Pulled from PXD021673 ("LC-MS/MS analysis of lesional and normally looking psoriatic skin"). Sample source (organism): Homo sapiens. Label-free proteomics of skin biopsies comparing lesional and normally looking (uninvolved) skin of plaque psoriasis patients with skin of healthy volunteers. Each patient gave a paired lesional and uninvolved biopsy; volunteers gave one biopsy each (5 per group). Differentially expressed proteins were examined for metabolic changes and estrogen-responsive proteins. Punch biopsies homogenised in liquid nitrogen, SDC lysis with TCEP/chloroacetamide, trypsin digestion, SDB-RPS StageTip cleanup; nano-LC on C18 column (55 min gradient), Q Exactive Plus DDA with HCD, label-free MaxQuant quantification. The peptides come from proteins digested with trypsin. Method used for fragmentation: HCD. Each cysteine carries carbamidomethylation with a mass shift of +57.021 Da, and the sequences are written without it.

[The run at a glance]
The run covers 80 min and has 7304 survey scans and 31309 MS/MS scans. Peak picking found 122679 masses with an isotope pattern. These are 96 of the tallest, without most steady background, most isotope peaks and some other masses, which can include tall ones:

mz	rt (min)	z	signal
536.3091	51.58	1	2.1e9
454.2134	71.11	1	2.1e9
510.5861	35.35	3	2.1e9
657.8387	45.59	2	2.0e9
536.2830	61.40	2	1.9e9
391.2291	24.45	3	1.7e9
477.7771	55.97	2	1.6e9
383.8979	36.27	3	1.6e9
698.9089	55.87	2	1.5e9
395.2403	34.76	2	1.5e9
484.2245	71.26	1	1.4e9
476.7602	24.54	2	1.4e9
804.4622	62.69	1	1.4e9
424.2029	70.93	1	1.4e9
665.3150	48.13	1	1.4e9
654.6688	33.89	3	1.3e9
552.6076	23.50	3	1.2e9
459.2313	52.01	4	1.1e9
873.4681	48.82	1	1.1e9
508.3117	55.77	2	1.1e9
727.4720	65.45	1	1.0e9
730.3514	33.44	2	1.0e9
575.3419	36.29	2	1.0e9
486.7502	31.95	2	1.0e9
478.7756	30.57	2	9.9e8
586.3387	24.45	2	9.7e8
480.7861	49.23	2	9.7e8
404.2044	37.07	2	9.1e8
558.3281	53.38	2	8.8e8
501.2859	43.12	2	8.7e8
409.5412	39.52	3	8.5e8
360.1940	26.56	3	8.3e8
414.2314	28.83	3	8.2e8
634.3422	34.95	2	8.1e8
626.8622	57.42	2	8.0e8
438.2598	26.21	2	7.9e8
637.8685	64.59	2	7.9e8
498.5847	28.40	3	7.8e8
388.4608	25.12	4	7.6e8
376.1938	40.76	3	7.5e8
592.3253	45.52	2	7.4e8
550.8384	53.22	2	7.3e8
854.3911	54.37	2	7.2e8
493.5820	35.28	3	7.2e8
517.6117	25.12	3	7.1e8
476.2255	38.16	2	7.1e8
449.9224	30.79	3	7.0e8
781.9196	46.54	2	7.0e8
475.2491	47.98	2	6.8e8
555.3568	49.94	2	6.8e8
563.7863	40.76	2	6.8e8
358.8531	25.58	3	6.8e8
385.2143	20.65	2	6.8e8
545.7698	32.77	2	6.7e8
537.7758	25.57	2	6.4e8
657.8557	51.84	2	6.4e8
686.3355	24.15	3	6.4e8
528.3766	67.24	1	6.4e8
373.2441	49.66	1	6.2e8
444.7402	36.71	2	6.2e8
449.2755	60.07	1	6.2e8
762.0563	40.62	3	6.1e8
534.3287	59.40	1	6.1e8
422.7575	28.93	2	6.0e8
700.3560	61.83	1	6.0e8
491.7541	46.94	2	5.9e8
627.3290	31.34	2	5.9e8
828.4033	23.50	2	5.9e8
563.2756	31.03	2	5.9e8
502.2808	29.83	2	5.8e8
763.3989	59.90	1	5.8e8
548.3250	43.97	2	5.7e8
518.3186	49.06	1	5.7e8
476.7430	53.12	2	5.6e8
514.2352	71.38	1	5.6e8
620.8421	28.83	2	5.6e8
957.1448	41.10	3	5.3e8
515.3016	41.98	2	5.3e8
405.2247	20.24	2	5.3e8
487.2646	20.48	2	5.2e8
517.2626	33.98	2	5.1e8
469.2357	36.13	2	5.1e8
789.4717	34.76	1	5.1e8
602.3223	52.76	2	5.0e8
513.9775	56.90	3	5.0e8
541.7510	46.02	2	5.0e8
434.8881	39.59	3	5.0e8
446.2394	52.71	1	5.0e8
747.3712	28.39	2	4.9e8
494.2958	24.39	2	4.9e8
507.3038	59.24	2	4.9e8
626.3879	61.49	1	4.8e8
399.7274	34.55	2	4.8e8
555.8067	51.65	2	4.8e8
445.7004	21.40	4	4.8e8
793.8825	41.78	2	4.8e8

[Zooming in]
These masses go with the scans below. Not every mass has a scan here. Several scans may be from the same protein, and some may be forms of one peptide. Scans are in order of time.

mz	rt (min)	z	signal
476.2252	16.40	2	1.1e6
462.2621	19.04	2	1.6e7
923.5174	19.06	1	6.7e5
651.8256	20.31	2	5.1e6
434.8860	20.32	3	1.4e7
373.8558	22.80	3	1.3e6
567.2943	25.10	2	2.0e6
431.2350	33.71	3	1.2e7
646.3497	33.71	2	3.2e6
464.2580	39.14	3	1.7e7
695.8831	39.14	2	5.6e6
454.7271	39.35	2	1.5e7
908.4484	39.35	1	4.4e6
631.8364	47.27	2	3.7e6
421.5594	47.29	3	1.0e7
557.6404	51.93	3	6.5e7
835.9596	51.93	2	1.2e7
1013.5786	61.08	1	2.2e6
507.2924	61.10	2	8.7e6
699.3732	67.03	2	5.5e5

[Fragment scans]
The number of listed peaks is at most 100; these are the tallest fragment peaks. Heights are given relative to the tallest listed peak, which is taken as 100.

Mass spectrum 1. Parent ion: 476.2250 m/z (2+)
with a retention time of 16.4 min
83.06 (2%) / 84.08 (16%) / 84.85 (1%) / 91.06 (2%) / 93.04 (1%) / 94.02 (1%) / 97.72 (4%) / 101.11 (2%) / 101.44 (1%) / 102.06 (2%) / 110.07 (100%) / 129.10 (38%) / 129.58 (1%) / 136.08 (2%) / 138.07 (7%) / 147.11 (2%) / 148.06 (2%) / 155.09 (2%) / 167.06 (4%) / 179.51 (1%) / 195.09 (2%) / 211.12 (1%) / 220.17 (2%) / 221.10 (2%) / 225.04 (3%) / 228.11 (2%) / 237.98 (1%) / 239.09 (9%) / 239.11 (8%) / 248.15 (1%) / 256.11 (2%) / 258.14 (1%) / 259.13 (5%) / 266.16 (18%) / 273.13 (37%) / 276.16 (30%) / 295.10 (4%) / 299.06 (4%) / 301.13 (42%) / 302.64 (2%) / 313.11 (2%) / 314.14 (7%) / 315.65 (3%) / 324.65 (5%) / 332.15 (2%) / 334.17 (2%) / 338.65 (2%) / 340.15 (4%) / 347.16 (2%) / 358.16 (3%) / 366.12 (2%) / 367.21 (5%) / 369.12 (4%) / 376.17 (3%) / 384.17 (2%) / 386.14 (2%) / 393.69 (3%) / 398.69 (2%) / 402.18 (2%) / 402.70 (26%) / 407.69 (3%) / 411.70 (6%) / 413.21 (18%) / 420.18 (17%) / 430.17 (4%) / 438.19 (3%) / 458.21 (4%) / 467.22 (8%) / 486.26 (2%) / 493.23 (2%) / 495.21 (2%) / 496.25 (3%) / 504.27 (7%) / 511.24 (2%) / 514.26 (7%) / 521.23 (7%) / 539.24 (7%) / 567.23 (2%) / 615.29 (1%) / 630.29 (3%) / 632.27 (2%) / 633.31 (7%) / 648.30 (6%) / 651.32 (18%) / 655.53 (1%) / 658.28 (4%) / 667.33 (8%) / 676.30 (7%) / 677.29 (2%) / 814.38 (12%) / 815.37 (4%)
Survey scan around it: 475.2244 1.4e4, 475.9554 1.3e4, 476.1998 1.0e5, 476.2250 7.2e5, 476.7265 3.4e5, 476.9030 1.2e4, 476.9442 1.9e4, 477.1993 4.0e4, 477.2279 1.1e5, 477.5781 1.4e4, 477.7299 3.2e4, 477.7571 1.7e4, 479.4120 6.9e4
First choice: HYHTHKE
Confidence in the match: 99%
Matched peaks: 110.07 = Imm-H, 301.13 = b2+, 273.13 = a2+, 276.16 = y2+, 402.70 = b6++, 413.21 = y3+, 266.16 = internal-HK, 651.32 = y5+, 420.18 = b3-H2O+, 84.08 = Imm-K-NH3, 814.38 = y6+, 467.22 = parent-H2O++, 239.11 = internal-HT, 514.26 = y4+, 504.27 = internal-HTHK, 539.24 = b4+, 633.31 = y5-H2O+, 521.23 = b4-H2O+, 676.30 = b5+, 648.30 = a5+, 367.21 = internal-THK, 259.13 = y2-NH3+, 658.28 = b5-H2O+, 393.69 = b6-H2O++, 407.69 = y6++, 496.25 = y4-H2O+, 376.17 = internal-HTH, 438.19 = b3+, 402.18 = internal-YHT, 338.65 = b5++, 511.24 = a4+, 102.06 = Imm-E, 136.08 = Imm-Y, 148.06 = y1+, 384.17 = internal-YHT-H2O, 221.10 = internal-HT-H2O, 101.11 = Imm-K, 398.69 = y6-H2O++, 258.14 = y2-H2O+, 211.12 = internal-HT-CO

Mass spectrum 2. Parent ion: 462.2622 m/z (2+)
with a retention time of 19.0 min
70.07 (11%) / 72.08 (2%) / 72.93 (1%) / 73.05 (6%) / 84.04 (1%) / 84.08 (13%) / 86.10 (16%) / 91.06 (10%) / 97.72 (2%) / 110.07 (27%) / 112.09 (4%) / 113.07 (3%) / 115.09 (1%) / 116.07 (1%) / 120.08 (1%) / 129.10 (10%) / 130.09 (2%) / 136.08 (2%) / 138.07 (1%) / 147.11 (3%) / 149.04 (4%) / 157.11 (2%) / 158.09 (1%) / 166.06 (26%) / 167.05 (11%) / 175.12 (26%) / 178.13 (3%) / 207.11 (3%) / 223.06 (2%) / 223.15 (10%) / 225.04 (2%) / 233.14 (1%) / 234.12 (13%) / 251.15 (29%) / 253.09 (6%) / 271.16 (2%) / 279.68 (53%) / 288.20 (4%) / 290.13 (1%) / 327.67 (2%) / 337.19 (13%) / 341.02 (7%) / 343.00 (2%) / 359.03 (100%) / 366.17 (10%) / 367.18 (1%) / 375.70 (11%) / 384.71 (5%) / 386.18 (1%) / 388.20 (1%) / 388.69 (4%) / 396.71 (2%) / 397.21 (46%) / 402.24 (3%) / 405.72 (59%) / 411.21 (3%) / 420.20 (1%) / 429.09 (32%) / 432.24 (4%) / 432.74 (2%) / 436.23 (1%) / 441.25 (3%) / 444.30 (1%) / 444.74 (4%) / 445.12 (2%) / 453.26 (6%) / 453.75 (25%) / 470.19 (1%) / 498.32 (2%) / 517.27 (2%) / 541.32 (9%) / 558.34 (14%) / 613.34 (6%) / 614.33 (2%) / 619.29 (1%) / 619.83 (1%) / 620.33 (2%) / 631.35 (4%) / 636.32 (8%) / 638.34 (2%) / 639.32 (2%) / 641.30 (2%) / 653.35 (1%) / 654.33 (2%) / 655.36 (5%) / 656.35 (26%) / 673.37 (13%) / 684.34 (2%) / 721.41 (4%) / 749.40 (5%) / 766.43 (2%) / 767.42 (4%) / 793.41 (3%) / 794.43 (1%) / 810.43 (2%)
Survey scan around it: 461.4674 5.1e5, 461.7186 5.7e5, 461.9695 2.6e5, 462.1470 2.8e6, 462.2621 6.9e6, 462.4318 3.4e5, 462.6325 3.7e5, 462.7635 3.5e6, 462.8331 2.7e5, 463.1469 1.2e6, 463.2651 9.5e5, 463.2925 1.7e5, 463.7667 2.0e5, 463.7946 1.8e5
First choice: IHDNRIR
Confidence in the match: 99%
Matched peaks: 405.72 = y6++, 279.68 = y4++, 397.21 = y6-NH3++, 251.15 = b2+, 110.07 = Imm-H, 175.12 = y1+, 656.35 = y5-NH3+, 453.75 = parent-NH3++, 86.10 = Imm-L/I, 558.34 = y4+, 673.37 = y5+, 337.19 = y5++, 366.17 = b3+, 223.15 = a2+, 541.32 = y4-NH3+, 636.32 = b5+, 253.09 = internal-HD, 453.26 = parent-H2O++, 655.36 = y5-H2O+, 749.40 = b6+, 112.09 = Imm-R-NH3, 288.20 = y2+, 721.41 = a6+, 793.41 = y6-NH3+, 157.11 = y1-H2O+, 396.71 = y6-H2O++, 271.16 = y4-NH3++, 810.43 = y6+, 158.09 = y1-NH3+, 444.30 = y3+, 386.18 = internal-DNR, 233.14 = b2-H2O+, 619.29 = b5-NH3+

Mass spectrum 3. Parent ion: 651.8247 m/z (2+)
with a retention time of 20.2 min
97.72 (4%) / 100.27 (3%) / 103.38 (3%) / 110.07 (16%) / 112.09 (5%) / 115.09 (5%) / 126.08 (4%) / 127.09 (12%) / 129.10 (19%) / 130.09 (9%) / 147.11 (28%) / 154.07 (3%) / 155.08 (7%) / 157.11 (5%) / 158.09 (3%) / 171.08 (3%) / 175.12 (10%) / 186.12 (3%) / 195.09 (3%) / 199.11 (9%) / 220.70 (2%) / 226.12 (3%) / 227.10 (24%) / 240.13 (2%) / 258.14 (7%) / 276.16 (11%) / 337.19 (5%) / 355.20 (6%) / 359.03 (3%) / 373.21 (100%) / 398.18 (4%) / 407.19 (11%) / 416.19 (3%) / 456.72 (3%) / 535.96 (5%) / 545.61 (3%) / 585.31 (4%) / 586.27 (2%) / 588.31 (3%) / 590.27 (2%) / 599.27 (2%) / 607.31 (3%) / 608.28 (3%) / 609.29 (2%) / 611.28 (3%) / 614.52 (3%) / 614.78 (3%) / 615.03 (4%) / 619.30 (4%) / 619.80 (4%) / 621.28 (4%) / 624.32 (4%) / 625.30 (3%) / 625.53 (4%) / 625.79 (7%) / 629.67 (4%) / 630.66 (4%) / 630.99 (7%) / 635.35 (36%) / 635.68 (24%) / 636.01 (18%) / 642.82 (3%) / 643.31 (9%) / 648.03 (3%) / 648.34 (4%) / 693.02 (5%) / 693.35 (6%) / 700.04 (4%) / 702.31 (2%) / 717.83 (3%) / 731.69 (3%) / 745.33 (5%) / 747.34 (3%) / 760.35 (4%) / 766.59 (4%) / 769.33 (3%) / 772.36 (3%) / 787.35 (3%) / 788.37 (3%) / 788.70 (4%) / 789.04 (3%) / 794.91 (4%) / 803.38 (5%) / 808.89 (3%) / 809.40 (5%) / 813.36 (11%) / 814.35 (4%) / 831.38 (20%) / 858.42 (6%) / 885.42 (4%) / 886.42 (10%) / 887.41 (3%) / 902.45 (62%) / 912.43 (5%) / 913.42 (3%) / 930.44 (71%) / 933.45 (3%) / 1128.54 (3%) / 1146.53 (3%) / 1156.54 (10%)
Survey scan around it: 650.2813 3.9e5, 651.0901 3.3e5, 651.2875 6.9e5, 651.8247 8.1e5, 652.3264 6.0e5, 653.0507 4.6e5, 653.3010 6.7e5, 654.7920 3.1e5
First choice: RHYEGSTVPEK
Confidence in the match: 99%
Matched peaks: 373.21 = y3+, 930.44 = b8+, 902.45 = a8+, 147.11 = y1+, 227.10 = internal-PE, 831.38 = b7+, 129.10 = y1-H2O+, 110.07 = Imm-H, 276.16 = y2+, 407.19 = b7-H2O++, 813.36 = b7-H2O+, 1156.54 = b10+, 643.31 = parent-NH3++, 130.09 = y1-NH3+, 199.11 = internal-PE-CO, 258.14 = y2-H2O+, 355.20 = y3-H2O+, 803.38 = a7+, 112.09 = Imm-R-NH3, 912.43 = b8-H2O+, 814.35 = b7-NH3+, 642.82 = parent-H2O++, 913.42 = b8-NH3+, 416.19 = b7++, 1128.54 = y10-H2O+, 456.72 = b8-H2O++, 586.27 = b4+

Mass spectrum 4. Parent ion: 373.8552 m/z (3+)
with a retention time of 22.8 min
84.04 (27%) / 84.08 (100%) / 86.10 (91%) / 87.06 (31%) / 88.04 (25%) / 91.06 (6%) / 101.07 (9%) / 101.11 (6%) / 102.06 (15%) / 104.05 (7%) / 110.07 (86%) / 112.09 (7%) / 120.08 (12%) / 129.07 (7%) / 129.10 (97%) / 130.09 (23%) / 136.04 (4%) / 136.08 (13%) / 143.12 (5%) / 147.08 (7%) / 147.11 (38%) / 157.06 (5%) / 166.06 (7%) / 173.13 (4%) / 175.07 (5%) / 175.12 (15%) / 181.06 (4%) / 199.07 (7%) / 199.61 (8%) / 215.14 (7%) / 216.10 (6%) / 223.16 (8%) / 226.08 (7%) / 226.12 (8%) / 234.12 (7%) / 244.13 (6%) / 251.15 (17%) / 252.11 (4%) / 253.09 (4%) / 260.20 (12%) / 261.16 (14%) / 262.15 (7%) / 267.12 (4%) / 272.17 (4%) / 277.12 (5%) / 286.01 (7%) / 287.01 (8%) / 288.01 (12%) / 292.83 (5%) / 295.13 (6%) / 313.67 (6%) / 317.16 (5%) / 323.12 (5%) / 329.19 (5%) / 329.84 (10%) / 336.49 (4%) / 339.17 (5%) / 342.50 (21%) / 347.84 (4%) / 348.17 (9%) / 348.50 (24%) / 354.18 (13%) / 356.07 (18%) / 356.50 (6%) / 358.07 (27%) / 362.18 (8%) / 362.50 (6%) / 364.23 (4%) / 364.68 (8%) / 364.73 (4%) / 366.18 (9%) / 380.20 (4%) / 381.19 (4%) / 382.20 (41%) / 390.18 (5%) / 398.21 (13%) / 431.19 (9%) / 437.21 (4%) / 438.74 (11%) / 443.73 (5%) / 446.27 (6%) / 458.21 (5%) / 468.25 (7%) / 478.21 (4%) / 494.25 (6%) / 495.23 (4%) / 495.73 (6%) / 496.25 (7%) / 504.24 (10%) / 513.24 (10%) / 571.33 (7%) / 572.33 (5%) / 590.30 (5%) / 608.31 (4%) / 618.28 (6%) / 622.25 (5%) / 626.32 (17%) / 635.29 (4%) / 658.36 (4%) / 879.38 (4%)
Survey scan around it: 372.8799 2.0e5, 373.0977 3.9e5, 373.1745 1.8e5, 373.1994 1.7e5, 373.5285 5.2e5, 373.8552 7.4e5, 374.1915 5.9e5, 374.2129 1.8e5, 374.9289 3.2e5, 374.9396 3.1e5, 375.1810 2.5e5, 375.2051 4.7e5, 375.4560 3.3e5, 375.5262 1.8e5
First choice: NELHLDHNK
Confidence in the match: 99%
Matched peaks: 84.08 = Imm-K-NH3, 129.10 = y1-H2O+, 86.10 = Imm-L/I, 110.07 = Imm-H, 382.20 = y6++, 147.11 = y1+, 87.06 = a1+, 84.04 = Imm-E-H2O, 88.04 = Imm-D, 130.09 = y1-NH3+, 626.32 = y5+, 102.06 = Imm-E, 261.16 = y2+, 398.21 = y3+, 438.74 = y7++, 513.24 = y4+, 366.18 = internal-HLD, 362.18 = internal-ELH-H2O, 199.61 = y3++, 226.08 = b2-H2O+, 313.67 = y5++, 216.10 = a2+, 101.11 = Imm-K, 494.25 = y8-H2O++, 244.13 = y2-NH3+, 339.17 = b3-H2O+, 292.83 = y7+++, 608.31 = y5-H2O+, 381.19 = y3-NH3+, 380.20 = internal-ELH, 495.23 = y4-H2O+

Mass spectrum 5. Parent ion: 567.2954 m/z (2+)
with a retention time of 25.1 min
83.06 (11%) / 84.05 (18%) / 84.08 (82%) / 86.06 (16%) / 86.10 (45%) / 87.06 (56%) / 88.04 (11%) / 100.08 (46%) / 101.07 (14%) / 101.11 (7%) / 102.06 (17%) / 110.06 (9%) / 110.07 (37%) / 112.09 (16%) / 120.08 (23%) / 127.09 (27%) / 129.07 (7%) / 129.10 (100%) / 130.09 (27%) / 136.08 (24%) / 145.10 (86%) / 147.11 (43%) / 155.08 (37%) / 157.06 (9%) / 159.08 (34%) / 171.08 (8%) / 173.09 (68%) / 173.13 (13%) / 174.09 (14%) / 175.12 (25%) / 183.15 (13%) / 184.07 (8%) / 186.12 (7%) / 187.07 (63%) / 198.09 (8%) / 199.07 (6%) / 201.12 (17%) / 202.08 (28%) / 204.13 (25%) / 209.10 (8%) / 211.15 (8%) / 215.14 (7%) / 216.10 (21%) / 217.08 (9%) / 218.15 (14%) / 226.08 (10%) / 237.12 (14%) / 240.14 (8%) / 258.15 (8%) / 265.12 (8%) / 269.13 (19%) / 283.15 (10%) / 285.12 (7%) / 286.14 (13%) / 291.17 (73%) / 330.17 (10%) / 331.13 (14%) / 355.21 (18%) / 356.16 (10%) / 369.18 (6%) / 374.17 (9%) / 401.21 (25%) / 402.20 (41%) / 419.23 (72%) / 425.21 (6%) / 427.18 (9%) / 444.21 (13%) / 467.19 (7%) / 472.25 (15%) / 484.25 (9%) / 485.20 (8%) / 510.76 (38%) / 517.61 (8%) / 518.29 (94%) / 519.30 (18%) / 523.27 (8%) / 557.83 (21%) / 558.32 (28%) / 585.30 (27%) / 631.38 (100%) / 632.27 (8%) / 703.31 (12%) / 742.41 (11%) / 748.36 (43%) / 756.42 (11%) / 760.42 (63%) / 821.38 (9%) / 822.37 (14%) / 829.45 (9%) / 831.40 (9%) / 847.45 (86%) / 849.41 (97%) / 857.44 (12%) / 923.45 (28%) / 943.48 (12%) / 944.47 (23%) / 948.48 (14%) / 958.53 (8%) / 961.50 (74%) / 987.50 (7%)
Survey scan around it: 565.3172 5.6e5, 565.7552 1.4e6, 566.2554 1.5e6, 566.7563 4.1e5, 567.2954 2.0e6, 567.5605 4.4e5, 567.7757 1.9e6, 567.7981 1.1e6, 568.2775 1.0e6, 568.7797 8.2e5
First choice: unassigned
Seems to contain ions of: DAVTYTEHAK, charge 2, m/z 567.78; its peaks: 147.11 = y1+, 187.07 = b2+, 218.15 = y2+, 286.14 = b3+, 355.21 = y3+, 484.25 = y4+, 585.30 = y5+, 748.36 = y6+, 849.41 = y7+, 948.48 = y8+

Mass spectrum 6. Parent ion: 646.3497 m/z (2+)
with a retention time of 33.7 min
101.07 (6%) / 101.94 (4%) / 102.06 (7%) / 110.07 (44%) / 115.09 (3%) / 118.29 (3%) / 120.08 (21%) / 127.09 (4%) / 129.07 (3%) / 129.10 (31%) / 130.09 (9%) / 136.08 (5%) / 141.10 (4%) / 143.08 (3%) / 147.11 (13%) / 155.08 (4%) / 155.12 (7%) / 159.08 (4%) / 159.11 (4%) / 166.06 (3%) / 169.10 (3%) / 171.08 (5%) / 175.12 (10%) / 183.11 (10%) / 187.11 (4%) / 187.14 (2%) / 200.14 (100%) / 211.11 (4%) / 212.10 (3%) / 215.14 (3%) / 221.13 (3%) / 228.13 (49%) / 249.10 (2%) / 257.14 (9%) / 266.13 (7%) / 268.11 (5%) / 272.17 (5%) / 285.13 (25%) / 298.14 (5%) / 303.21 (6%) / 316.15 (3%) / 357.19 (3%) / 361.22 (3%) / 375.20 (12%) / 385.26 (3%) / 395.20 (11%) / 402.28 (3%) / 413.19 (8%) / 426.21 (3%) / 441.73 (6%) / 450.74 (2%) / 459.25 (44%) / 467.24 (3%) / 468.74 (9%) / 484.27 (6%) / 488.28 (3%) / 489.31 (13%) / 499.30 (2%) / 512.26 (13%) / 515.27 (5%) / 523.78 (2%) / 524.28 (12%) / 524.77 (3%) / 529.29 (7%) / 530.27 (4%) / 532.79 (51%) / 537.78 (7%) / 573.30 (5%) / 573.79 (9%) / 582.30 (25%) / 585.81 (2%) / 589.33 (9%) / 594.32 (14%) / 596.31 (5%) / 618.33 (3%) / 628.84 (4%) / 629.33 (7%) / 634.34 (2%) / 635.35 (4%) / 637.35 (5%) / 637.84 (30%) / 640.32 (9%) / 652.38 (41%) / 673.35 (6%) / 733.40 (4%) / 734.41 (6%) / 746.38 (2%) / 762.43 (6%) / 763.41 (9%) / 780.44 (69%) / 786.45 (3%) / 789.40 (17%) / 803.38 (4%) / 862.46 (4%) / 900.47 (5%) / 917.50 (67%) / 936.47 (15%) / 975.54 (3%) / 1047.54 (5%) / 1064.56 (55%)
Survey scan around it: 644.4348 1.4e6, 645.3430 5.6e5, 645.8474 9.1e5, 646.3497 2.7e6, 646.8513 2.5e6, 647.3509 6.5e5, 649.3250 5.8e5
First choice: NIFHQYSVRK
Confidence in the match: 99%
Matched peaks: 200.14 = a2+, 780.44 = y6+, 917.50 = y7+, 1064.56 = y8+, 532.79 = y8++, 228.13 = b2+, 459.25 = y7++, 110.07 = Imm-H, 652.38 = y5+, 129.10 = y1-H2O+, 637.84 = parent-NH3++, 285.13 = internal-FH, 120.08 = Imm-F, 489.31 = y4+, 512.26 = b4+, 147.11 = y1+, 375.20 = b3+, 257.14 = internal-FH-CO, 640.32 = b5+, 763.41 = y6-NH3+, 130.09 = y1-NH3+, 589.33 = y9++, 413.19 = internal-FHQ, 266.13 = internal-HQ, 762.43 = y6-H2O+, 303.21 = y2+, 484.27 = a4+, 101.07 = Imm-Q, 637.35 = parent-H2O++, 900.47 = y7-NH3+, 136.08 = Imm-Y, 1047.54 = y8-NH3+, 573.30 = b9++, 211.11 = b2-NH3+, 635.35 = y5-NH3+, 803.38 = b6+, 159.11 = internal-SV-CO, 187.11 = internal-SV, 402.28 = y3+, 169.10 = internal-SV-H2O, 385.26 = y3-NH3+, 357.19 = b3-H2O+, 450.74 = y7-NH3++, 523.78 = y8-H2O++

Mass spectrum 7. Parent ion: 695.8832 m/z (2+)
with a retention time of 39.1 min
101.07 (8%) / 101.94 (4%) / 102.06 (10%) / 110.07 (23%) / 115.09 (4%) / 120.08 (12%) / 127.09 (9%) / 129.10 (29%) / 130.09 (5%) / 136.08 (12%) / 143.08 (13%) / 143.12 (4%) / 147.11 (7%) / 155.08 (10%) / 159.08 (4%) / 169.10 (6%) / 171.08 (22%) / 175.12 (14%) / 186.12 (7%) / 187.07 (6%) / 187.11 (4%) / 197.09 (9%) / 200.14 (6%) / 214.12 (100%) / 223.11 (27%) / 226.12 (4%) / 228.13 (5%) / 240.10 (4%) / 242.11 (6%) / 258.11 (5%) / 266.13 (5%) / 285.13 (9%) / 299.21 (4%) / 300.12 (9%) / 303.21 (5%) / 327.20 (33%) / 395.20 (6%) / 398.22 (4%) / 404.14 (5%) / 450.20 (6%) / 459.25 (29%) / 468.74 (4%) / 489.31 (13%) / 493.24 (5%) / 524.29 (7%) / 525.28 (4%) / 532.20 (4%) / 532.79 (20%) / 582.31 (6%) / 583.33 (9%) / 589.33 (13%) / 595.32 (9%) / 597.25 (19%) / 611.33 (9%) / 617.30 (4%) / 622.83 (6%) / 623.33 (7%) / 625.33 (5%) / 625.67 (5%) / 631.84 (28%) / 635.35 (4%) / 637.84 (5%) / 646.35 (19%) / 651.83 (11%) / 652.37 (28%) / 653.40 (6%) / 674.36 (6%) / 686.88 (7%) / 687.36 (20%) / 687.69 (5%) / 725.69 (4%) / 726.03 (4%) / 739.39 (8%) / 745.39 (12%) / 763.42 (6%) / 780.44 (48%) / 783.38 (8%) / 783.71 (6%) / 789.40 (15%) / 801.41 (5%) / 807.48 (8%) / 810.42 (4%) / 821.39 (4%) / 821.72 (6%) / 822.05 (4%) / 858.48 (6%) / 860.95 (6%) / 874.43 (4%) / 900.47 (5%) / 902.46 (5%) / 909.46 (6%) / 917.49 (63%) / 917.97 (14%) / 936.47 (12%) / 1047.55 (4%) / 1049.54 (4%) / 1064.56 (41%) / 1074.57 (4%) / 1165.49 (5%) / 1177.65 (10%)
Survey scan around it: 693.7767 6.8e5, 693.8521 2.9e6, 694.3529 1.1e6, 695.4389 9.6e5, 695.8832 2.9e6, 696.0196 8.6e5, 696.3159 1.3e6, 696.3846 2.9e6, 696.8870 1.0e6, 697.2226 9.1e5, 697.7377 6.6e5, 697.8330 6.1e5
Relative to scan 6, the neutral mass is about 99.07 Da heavier. Shared peaks include scan 6's y4+, y5+, y6+, y7+, y7++, y8+, y8++ and y9++. Moved by the same mass, divided by the ion's charge: scan 6's b2+ to 327.20 (b3+ here), b4+ to 611.33 (b5+ here), b5+ to 739.39 (b6+ here), b6+ to 902.46 (b7+ here), b9++ to 622.83 (b10++ here).
First choice: VNIFHQYSVRK
Confidence in the match: 99%
Matched peaks: 214.12 = b2+, 917.49 = y7+, 780.44 = y6+, 1064.56 = y8+, 327.20 = b3+, 129.10 = y1-H2O+, 459.25 = y7++, 652.37 = y5+, 110.07 = Imm-H, 532.79 = y8++, 687.36 = parent-NH3++, 646.35 = y10++, 589.33 = y9++, 489.31 = y4+, 120.08 = Imm-F, 136.08 = Imm-Y, 1177.65 = y9+, 285.13 = internal-FH, 197.09 = b2-NH3+, 583.33 = a5+, 611.33 = b5+, 739.39 = b6+, 101.07 = Imm-Q, 686.88 = parent-H2O++, 186.12 = a2+, 147.11 = y1+, 623.33 = b10++ isotope, 622.83 = b10++, 200.14 = internal-NI-CO, 169.10 = internal-SV-H2O, 637.84 = y10-NH3++, 266.13 = internal-HQ, 303.21 = y2+, 228.13 = internal-NI, 902.46 = b7+, 130.09 = y1-NH3+, 900.47 = y7-NH3+, 299.21 = a3+, 635.35 = y5-NH3+, 187.11 = internal-SV, 1047.55 = y8-NH3+, 398.22 = internal-IFH

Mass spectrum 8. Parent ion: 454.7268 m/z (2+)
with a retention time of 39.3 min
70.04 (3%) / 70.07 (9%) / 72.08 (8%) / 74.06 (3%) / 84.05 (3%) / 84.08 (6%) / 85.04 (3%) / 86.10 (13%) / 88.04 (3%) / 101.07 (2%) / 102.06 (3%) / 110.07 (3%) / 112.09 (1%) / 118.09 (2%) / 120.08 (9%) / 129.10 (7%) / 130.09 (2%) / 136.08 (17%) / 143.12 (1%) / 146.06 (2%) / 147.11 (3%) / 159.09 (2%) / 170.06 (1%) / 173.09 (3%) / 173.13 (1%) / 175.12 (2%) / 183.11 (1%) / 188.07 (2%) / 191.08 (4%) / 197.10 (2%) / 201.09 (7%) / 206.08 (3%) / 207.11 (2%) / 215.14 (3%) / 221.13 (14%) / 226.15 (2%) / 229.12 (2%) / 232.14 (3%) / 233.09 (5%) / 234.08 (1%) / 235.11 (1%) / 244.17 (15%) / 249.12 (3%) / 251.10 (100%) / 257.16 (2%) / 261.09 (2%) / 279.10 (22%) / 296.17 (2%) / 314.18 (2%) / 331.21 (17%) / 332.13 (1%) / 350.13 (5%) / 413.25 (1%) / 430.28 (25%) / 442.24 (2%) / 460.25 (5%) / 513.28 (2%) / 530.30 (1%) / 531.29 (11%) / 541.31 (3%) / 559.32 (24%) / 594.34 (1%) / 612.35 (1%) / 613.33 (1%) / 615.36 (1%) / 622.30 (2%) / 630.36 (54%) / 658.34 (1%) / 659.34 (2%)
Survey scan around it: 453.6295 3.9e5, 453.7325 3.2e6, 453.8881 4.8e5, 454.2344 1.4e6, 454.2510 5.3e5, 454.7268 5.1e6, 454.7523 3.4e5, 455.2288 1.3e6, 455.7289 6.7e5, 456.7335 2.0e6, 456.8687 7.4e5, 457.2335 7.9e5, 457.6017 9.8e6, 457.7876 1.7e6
First choice: DYAEVGRV
Confidence in the match: 99%
Matched peaks: 251.10 = a2+, 630.36 = y6+, 430.28 = y4+, 559.32 = y5+, 279.10 = b2+, 331.21 = y3+, 136.08 = Imm-Y, 72.08 = Imm-V, 201.09 = internal-AE, 350.13 = b3+, 173.09 = internal-AE-CO, 541.31 = y5-H2O+, 88.04 = a1+, 102.06 = Imm-E, 84.05 = Imm-E-H2O, 261.09 = b2-H2O+, 207.11 = internal-YA-CO, 118.09 = y1+, 229.12 = internal-EV, 442.24 = internal-EVGR, 314.18 = y3-NH3+, 257.16 = y2-NH3+, 332.13 = b3-H2O+, 413.25 = y4-NH3+, 612.35 = y6-H2O+, 235.11 = internal-YA, 613.33 = y6-NH3+, 112.09 = Imm-R-NH3

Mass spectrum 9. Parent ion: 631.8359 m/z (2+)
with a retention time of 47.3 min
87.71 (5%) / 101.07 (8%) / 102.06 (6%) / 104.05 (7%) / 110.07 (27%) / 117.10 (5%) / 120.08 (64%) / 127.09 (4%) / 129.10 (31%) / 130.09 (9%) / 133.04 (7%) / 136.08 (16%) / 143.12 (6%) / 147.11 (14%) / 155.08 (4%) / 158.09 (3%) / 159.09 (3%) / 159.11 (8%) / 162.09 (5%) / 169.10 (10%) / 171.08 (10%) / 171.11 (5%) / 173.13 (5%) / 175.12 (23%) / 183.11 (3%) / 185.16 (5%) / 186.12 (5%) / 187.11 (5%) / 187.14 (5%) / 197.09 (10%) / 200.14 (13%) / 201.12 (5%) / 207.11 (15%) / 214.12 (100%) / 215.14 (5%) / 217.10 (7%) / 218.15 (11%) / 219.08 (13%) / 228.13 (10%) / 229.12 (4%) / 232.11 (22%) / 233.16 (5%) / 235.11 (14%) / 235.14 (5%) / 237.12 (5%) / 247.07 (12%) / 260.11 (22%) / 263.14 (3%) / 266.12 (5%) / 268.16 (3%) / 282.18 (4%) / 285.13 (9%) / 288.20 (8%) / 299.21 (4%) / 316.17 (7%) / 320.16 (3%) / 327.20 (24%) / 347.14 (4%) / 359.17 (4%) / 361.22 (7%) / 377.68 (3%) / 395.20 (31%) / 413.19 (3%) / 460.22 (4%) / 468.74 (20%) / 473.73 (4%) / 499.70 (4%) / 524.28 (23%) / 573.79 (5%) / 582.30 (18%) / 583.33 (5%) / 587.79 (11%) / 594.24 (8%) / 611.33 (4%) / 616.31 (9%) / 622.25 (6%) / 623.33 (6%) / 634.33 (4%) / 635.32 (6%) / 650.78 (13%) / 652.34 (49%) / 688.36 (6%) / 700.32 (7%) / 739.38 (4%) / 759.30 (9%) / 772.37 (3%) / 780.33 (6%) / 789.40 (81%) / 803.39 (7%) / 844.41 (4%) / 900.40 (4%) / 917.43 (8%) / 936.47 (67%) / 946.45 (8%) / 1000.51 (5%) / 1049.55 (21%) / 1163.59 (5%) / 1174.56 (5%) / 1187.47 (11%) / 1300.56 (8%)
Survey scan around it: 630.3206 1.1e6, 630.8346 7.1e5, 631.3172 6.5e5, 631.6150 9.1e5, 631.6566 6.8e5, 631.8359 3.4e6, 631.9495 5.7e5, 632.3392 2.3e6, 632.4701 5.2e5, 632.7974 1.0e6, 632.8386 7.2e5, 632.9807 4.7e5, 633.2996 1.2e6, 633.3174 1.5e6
Relative to scan 7, this peptide measures about 128.09 Da lighter. The peaks in common include scan 7's b2+, b3+, b5+ and b6+. Moved by the same mass: that scan's y2+ to 175.12 (y1+ here), y4+ to 361.22 (y3+ here), y5+ to 524.28 (y4+ here), y6+ to 652.34 (y5+ here), y7+ to 789.40 (y6+ here).
First choice: VNIFHQYSVR
Confidence in the match: 99%
Matched peaks: 214.12 = b2+, 789.40 = y6+, 936.47 = y7+, 120.08 = Imm-F, 652.34 = y5+, 395.20 = y6++, 110.07 = Imm-H, 327.20 = b3+, 175.12 = y1+, 524.28 = y4+, 1049.55 = y8+, 468.74 = y7++, 582.30 = y9++, 136.08 = Imm-Y, 200.14 = internal-NI-CO, 197.09 = b2-NH3+, 169.10 = internal-SV-H2O, 228.13 = internal-NI, 285.13 = internal-FH, 159.11 = internal-SV-CO, 101.07 = Imm-Q, 361.22 = y3+, 635.32 = y5-NH3+, 186.12 = a2+, 187.11 = internal-SV, 266.12 = internal-HQ, 1163.59 = y9+, 573.79 = y9-NH3++, 583.33 = a5+, 611.33 = b5+, 460.22 = y7-NH3++, 739.38 = b6+, 299.21 = a3+, 634.33 = y5-H2O+, 772.37 = y6-NH3+, 413.19 = internal-FHQ, 158.09 = y1-NH3+

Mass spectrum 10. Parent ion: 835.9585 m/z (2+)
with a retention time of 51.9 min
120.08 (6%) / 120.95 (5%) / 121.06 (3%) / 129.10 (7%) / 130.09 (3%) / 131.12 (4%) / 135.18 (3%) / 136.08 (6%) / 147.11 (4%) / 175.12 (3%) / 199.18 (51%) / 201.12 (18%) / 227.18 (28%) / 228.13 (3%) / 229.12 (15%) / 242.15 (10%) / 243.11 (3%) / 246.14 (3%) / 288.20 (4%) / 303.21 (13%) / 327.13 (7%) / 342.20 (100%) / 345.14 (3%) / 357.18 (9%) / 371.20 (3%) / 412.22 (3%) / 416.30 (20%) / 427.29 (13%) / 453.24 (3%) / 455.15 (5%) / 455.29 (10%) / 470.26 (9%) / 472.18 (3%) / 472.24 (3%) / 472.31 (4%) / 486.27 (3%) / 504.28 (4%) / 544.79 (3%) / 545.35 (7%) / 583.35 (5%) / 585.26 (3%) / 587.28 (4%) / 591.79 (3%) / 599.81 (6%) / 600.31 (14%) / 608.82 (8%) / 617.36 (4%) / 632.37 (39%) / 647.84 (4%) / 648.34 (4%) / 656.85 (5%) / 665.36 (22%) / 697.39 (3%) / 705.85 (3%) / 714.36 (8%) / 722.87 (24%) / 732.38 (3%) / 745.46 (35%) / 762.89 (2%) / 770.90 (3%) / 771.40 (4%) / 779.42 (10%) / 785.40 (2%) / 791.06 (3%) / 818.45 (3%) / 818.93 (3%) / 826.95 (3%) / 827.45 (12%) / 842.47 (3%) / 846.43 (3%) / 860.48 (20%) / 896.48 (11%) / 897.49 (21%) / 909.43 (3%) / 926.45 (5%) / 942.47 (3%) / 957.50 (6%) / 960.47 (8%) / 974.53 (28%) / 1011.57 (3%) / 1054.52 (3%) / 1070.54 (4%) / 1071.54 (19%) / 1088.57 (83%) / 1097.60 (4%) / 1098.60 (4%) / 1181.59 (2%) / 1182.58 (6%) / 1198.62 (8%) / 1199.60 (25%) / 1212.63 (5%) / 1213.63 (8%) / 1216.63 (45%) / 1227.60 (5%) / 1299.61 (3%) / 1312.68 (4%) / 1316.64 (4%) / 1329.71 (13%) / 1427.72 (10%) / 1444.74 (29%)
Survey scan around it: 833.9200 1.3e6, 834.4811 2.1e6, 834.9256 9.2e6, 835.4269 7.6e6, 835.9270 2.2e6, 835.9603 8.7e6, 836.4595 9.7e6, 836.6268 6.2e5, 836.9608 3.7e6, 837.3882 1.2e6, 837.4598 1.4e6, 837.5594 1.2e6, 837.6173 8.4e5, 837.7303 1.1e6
First choice: LLDLQNNDISELRK
Confidence in the match: 99%
Matched peaks: 342.20 = b3+, 1088.57 = y9+, 199.18 = a2+, 1216.63 = y10+, 632.37 = y5+, 745.46 = y6+, 1444.74 = y12+, 974.53 = y8+, 227.18 = b2+, 1199.60 = y10-NH3+, 722.87 = y12++, 665.36 = y11++, 416.30 = y3+, 860.48 = y7+, 1071.54 = y9-NH3+, 201.12 = internal-IS, 229.12 = internal-LD, 600.31 = y10-NH3++, 427.29 = a4+, 303.21 = y2+, 1329.71 = y11+, 827.45 = parent-NH3++, 1427.72 = y12-NH3+, 455.29 = b4+, 242.15 = internal-LQ, 779.42 = y13++, 470.26 = internal-LDLQ, 357.18 = internal-DLQ, 608.82 = y10++, 714.36 = y12-NH3++, 1198.62 = y10-H2O+, 545.35 = y4+, 129.10 = y1-H2O+, 599.81 = y10-H2O++, 957.50 = y8-NH3+, 656.85 = y11-NH3++, 583.35 = b5+, 926.45 = b8+, 147.11 = y1+, 1312.68 = y11-NH3+, 771.40 = y13-NH3++ isotope, 472.18 = internal-QNND, 770.90 = y13-NH3++, 909.43 = b8-NH3+, 243.11 = internal-QN, 826.95 = parent-H2O++, 130.09 = y1-NH3+, 544.79 = y9++, 842.47 = y7-H2O+, 486.27 = internal-SELR, 697.39 = b6+

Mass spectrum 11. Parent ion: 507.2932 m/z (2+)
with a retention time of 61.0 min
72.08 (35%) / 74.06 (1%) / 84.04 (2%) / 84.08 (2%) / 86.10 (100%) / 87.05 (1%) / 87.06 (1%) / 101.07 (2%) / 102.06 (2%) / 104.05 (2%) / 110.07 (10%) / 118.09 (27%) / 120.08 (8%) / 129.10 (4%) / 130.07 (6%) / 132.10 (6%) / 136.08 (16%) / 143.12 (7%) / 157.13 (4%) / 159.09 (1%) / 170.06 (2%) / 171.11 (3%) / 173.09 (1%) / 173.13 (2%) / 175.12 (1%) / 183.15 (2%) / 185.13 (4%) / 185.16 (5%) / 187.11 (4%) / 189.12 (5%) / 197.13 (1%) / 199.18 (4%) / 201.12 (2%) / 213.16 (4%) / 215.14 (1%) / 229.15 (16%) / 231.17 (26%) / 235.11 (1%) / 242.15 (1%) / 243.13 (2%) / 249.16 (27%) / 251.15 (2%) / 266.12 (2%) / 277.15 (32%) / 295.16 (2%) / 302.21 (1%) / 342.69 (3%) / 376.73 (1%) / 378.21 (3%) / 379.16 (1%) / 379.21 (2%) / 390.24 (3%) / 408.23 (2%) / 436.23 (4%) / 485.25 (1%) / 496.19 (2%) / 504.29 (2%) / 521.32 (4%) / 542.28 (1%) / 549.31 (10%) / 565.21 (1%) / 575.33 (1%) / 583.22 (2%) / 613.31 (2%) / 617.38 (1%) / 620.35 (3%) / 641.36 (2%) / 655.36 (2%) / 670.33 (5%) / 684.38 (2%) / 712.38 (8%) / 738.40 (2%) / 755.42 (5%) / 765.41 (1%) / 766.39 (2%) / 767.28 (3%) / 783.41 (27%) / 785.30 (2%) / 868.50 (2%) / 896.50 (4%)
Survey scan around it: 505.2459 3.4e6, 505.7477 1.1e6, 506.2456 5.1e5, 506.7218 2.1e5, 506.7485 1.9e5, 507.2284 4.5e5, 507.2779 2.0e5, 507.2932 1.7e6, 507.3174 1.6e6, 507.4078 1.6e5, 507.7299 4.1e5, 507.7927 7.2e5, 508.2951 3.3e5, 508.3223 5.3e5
First choice: GLQHLYALV
Confidence in the match: 99%
Matched peaks: 86.10 = Imm-L/I, 72.08 = Imm-V, 277.15 = internal-LY, 118.09 = y1+, 249.16 = internal-LY-CO, 783.41 = b7+, 231.17 = y2+, 136.08 = Imm-Y, 549.31 = b5+, 110.07 = Imm-H, 712.38 = b6+, 143.12 = a2+, 755.42 = a7+, 521.32 = a5+, 896.50 = b8+, 436.23 = b4+, 157.13 = internal-AL-CO, 213.16 = y2-H2O+, 185.13 = internal-AL, 171.11 = b2+, 251.15 = internal-HL, 408.23 = a4+, 684.38 = a6+, 101.07 = Imm-Q, 84.04 = Imm-Q-NH3, 766.39 = b7-NH3+, 379.21 = internal-LQH, 868.50 = a8+, 266.12 = internal-QH, 765.41 = b7-H2O+, 485.25 = internal-HLYA, 235.11 = internal-YA, 302.21 = y3+, 242.15 = internal-LQ

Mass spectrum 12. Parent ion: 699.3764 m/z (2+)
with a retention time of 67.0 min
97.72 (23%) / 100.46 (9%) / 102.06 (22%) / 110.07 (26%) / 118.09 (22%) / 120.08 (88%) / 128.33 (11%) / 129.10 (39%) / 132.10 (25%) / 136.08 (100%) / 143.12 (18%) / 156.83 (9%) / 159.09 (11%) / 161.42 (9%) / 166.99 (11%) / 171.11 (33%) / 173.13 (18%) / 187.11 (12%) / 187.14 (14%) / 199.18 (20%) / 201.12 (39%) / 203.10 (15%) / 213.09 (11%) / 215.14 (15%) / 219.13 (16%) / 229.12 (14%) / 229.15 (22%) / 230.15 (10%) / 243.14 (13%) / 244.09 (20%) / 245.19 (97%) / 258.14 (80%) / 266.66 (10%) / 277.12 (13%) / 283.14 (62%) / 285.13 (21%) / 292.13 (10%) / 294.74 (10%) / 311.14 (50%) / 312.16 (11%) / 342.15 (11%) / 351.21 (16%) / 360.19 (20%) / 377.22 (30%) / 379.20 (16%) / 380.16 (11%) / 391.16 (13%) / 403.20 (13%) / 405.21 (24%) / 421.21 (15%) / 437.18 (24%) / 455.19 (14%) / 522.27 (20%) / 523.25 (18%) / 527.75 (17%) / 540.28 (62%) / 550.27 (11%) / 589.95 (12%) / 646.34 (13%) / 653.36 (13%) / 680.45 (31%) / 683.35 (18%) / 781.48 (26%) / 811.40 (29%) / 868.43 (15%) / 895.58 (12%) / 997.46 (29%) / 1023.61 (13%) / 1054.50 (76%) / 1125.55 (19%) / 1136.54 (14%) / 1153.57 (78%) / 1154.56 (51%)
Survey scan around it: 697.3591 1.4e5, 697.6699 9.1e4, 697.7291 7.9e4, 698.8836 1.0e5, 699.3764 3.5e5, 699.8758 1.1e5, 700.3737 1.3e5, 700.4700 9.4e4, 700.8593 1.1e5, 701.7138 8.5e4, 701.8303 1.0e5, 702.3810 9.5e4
First choice: FHGILDQGEGVLI
Confidence in the match: 99%
Matched peaks: 245.19 = y2+, 120.08 = Imm-F, 1153.57 = b11+, 1054.50 = b10+, 997.46 = b9+, 811.40 = b7+, 110.07 = Imm-H, 132.10 = y1+, 102.06 = Imm-E, 285.13 = b2+, 244.09 = internal-GEG, 683.35 = b6+, 527.75 = b10++, 868.43 = b8+, 1136.54 = b11-NH3+, 342.15 = b3+

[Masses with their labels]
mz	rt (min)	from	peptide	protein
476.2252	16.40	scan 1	HYHTHKE	S100A12
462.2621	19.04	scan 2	IHDNRIR	BGN
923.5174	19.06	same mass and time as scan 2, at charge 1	IHDNRIR	BGN
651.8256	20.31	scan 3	RHYEGSTVPEK	HP
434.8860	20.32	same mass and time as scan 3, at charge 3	RHYEGSTVPEK	HP
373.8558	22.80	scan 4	NELHLDHNK	BGN
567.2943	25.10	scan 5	unlabelled	-
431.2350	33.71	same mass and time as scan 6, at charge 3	NIFHQYSVRK	S100A12
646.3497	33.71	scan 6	NIFHQYSVRK	S100A12
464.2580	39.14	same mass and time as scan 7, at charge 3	VNIFHQYSVRK	S100A12
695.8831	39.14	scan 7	VNIFHQYSVRK	S100A12
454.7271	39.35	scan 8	DYAEVGRV	HP
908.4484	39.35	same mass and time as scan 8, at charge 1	DYAEVGRV	HP
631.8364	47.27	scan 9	VNIFHQYSVR	S100A12
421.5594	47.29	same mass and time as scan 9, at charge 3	VNIFHQYSVR	S100A12
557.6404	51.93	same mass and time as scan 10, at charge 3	LLDLQNNDISELRK	BGN
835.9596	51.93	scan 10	LLDLQNNDISELRK	BGN
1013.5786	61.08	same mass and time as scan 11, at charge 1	GLQHLYALV	BGN
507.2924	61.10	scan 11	GLQHLYALV	BGN
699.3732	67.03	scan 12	FHGILDQGEGVLI	PSMD11

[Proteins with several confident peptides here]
- Scans 1, 6, 7 and 9: 4 peptides of Protein S100-A12 (S100A12, P80511). These scans cover residues 12-22 and 86-92 of its 92 residues.
- Scans 2, 4, 10 and 11: 4 peptides of Biglycan (BGN, P21810). These scans cover residues 94-107, 112-120, 166-172 and 232-240 of its 368 residues.
- Scans 3 and 8: 2 peptides of Haptoglobin (HP, P00738). These scans cover residues 271-278 and 311-321 of its 406 residues.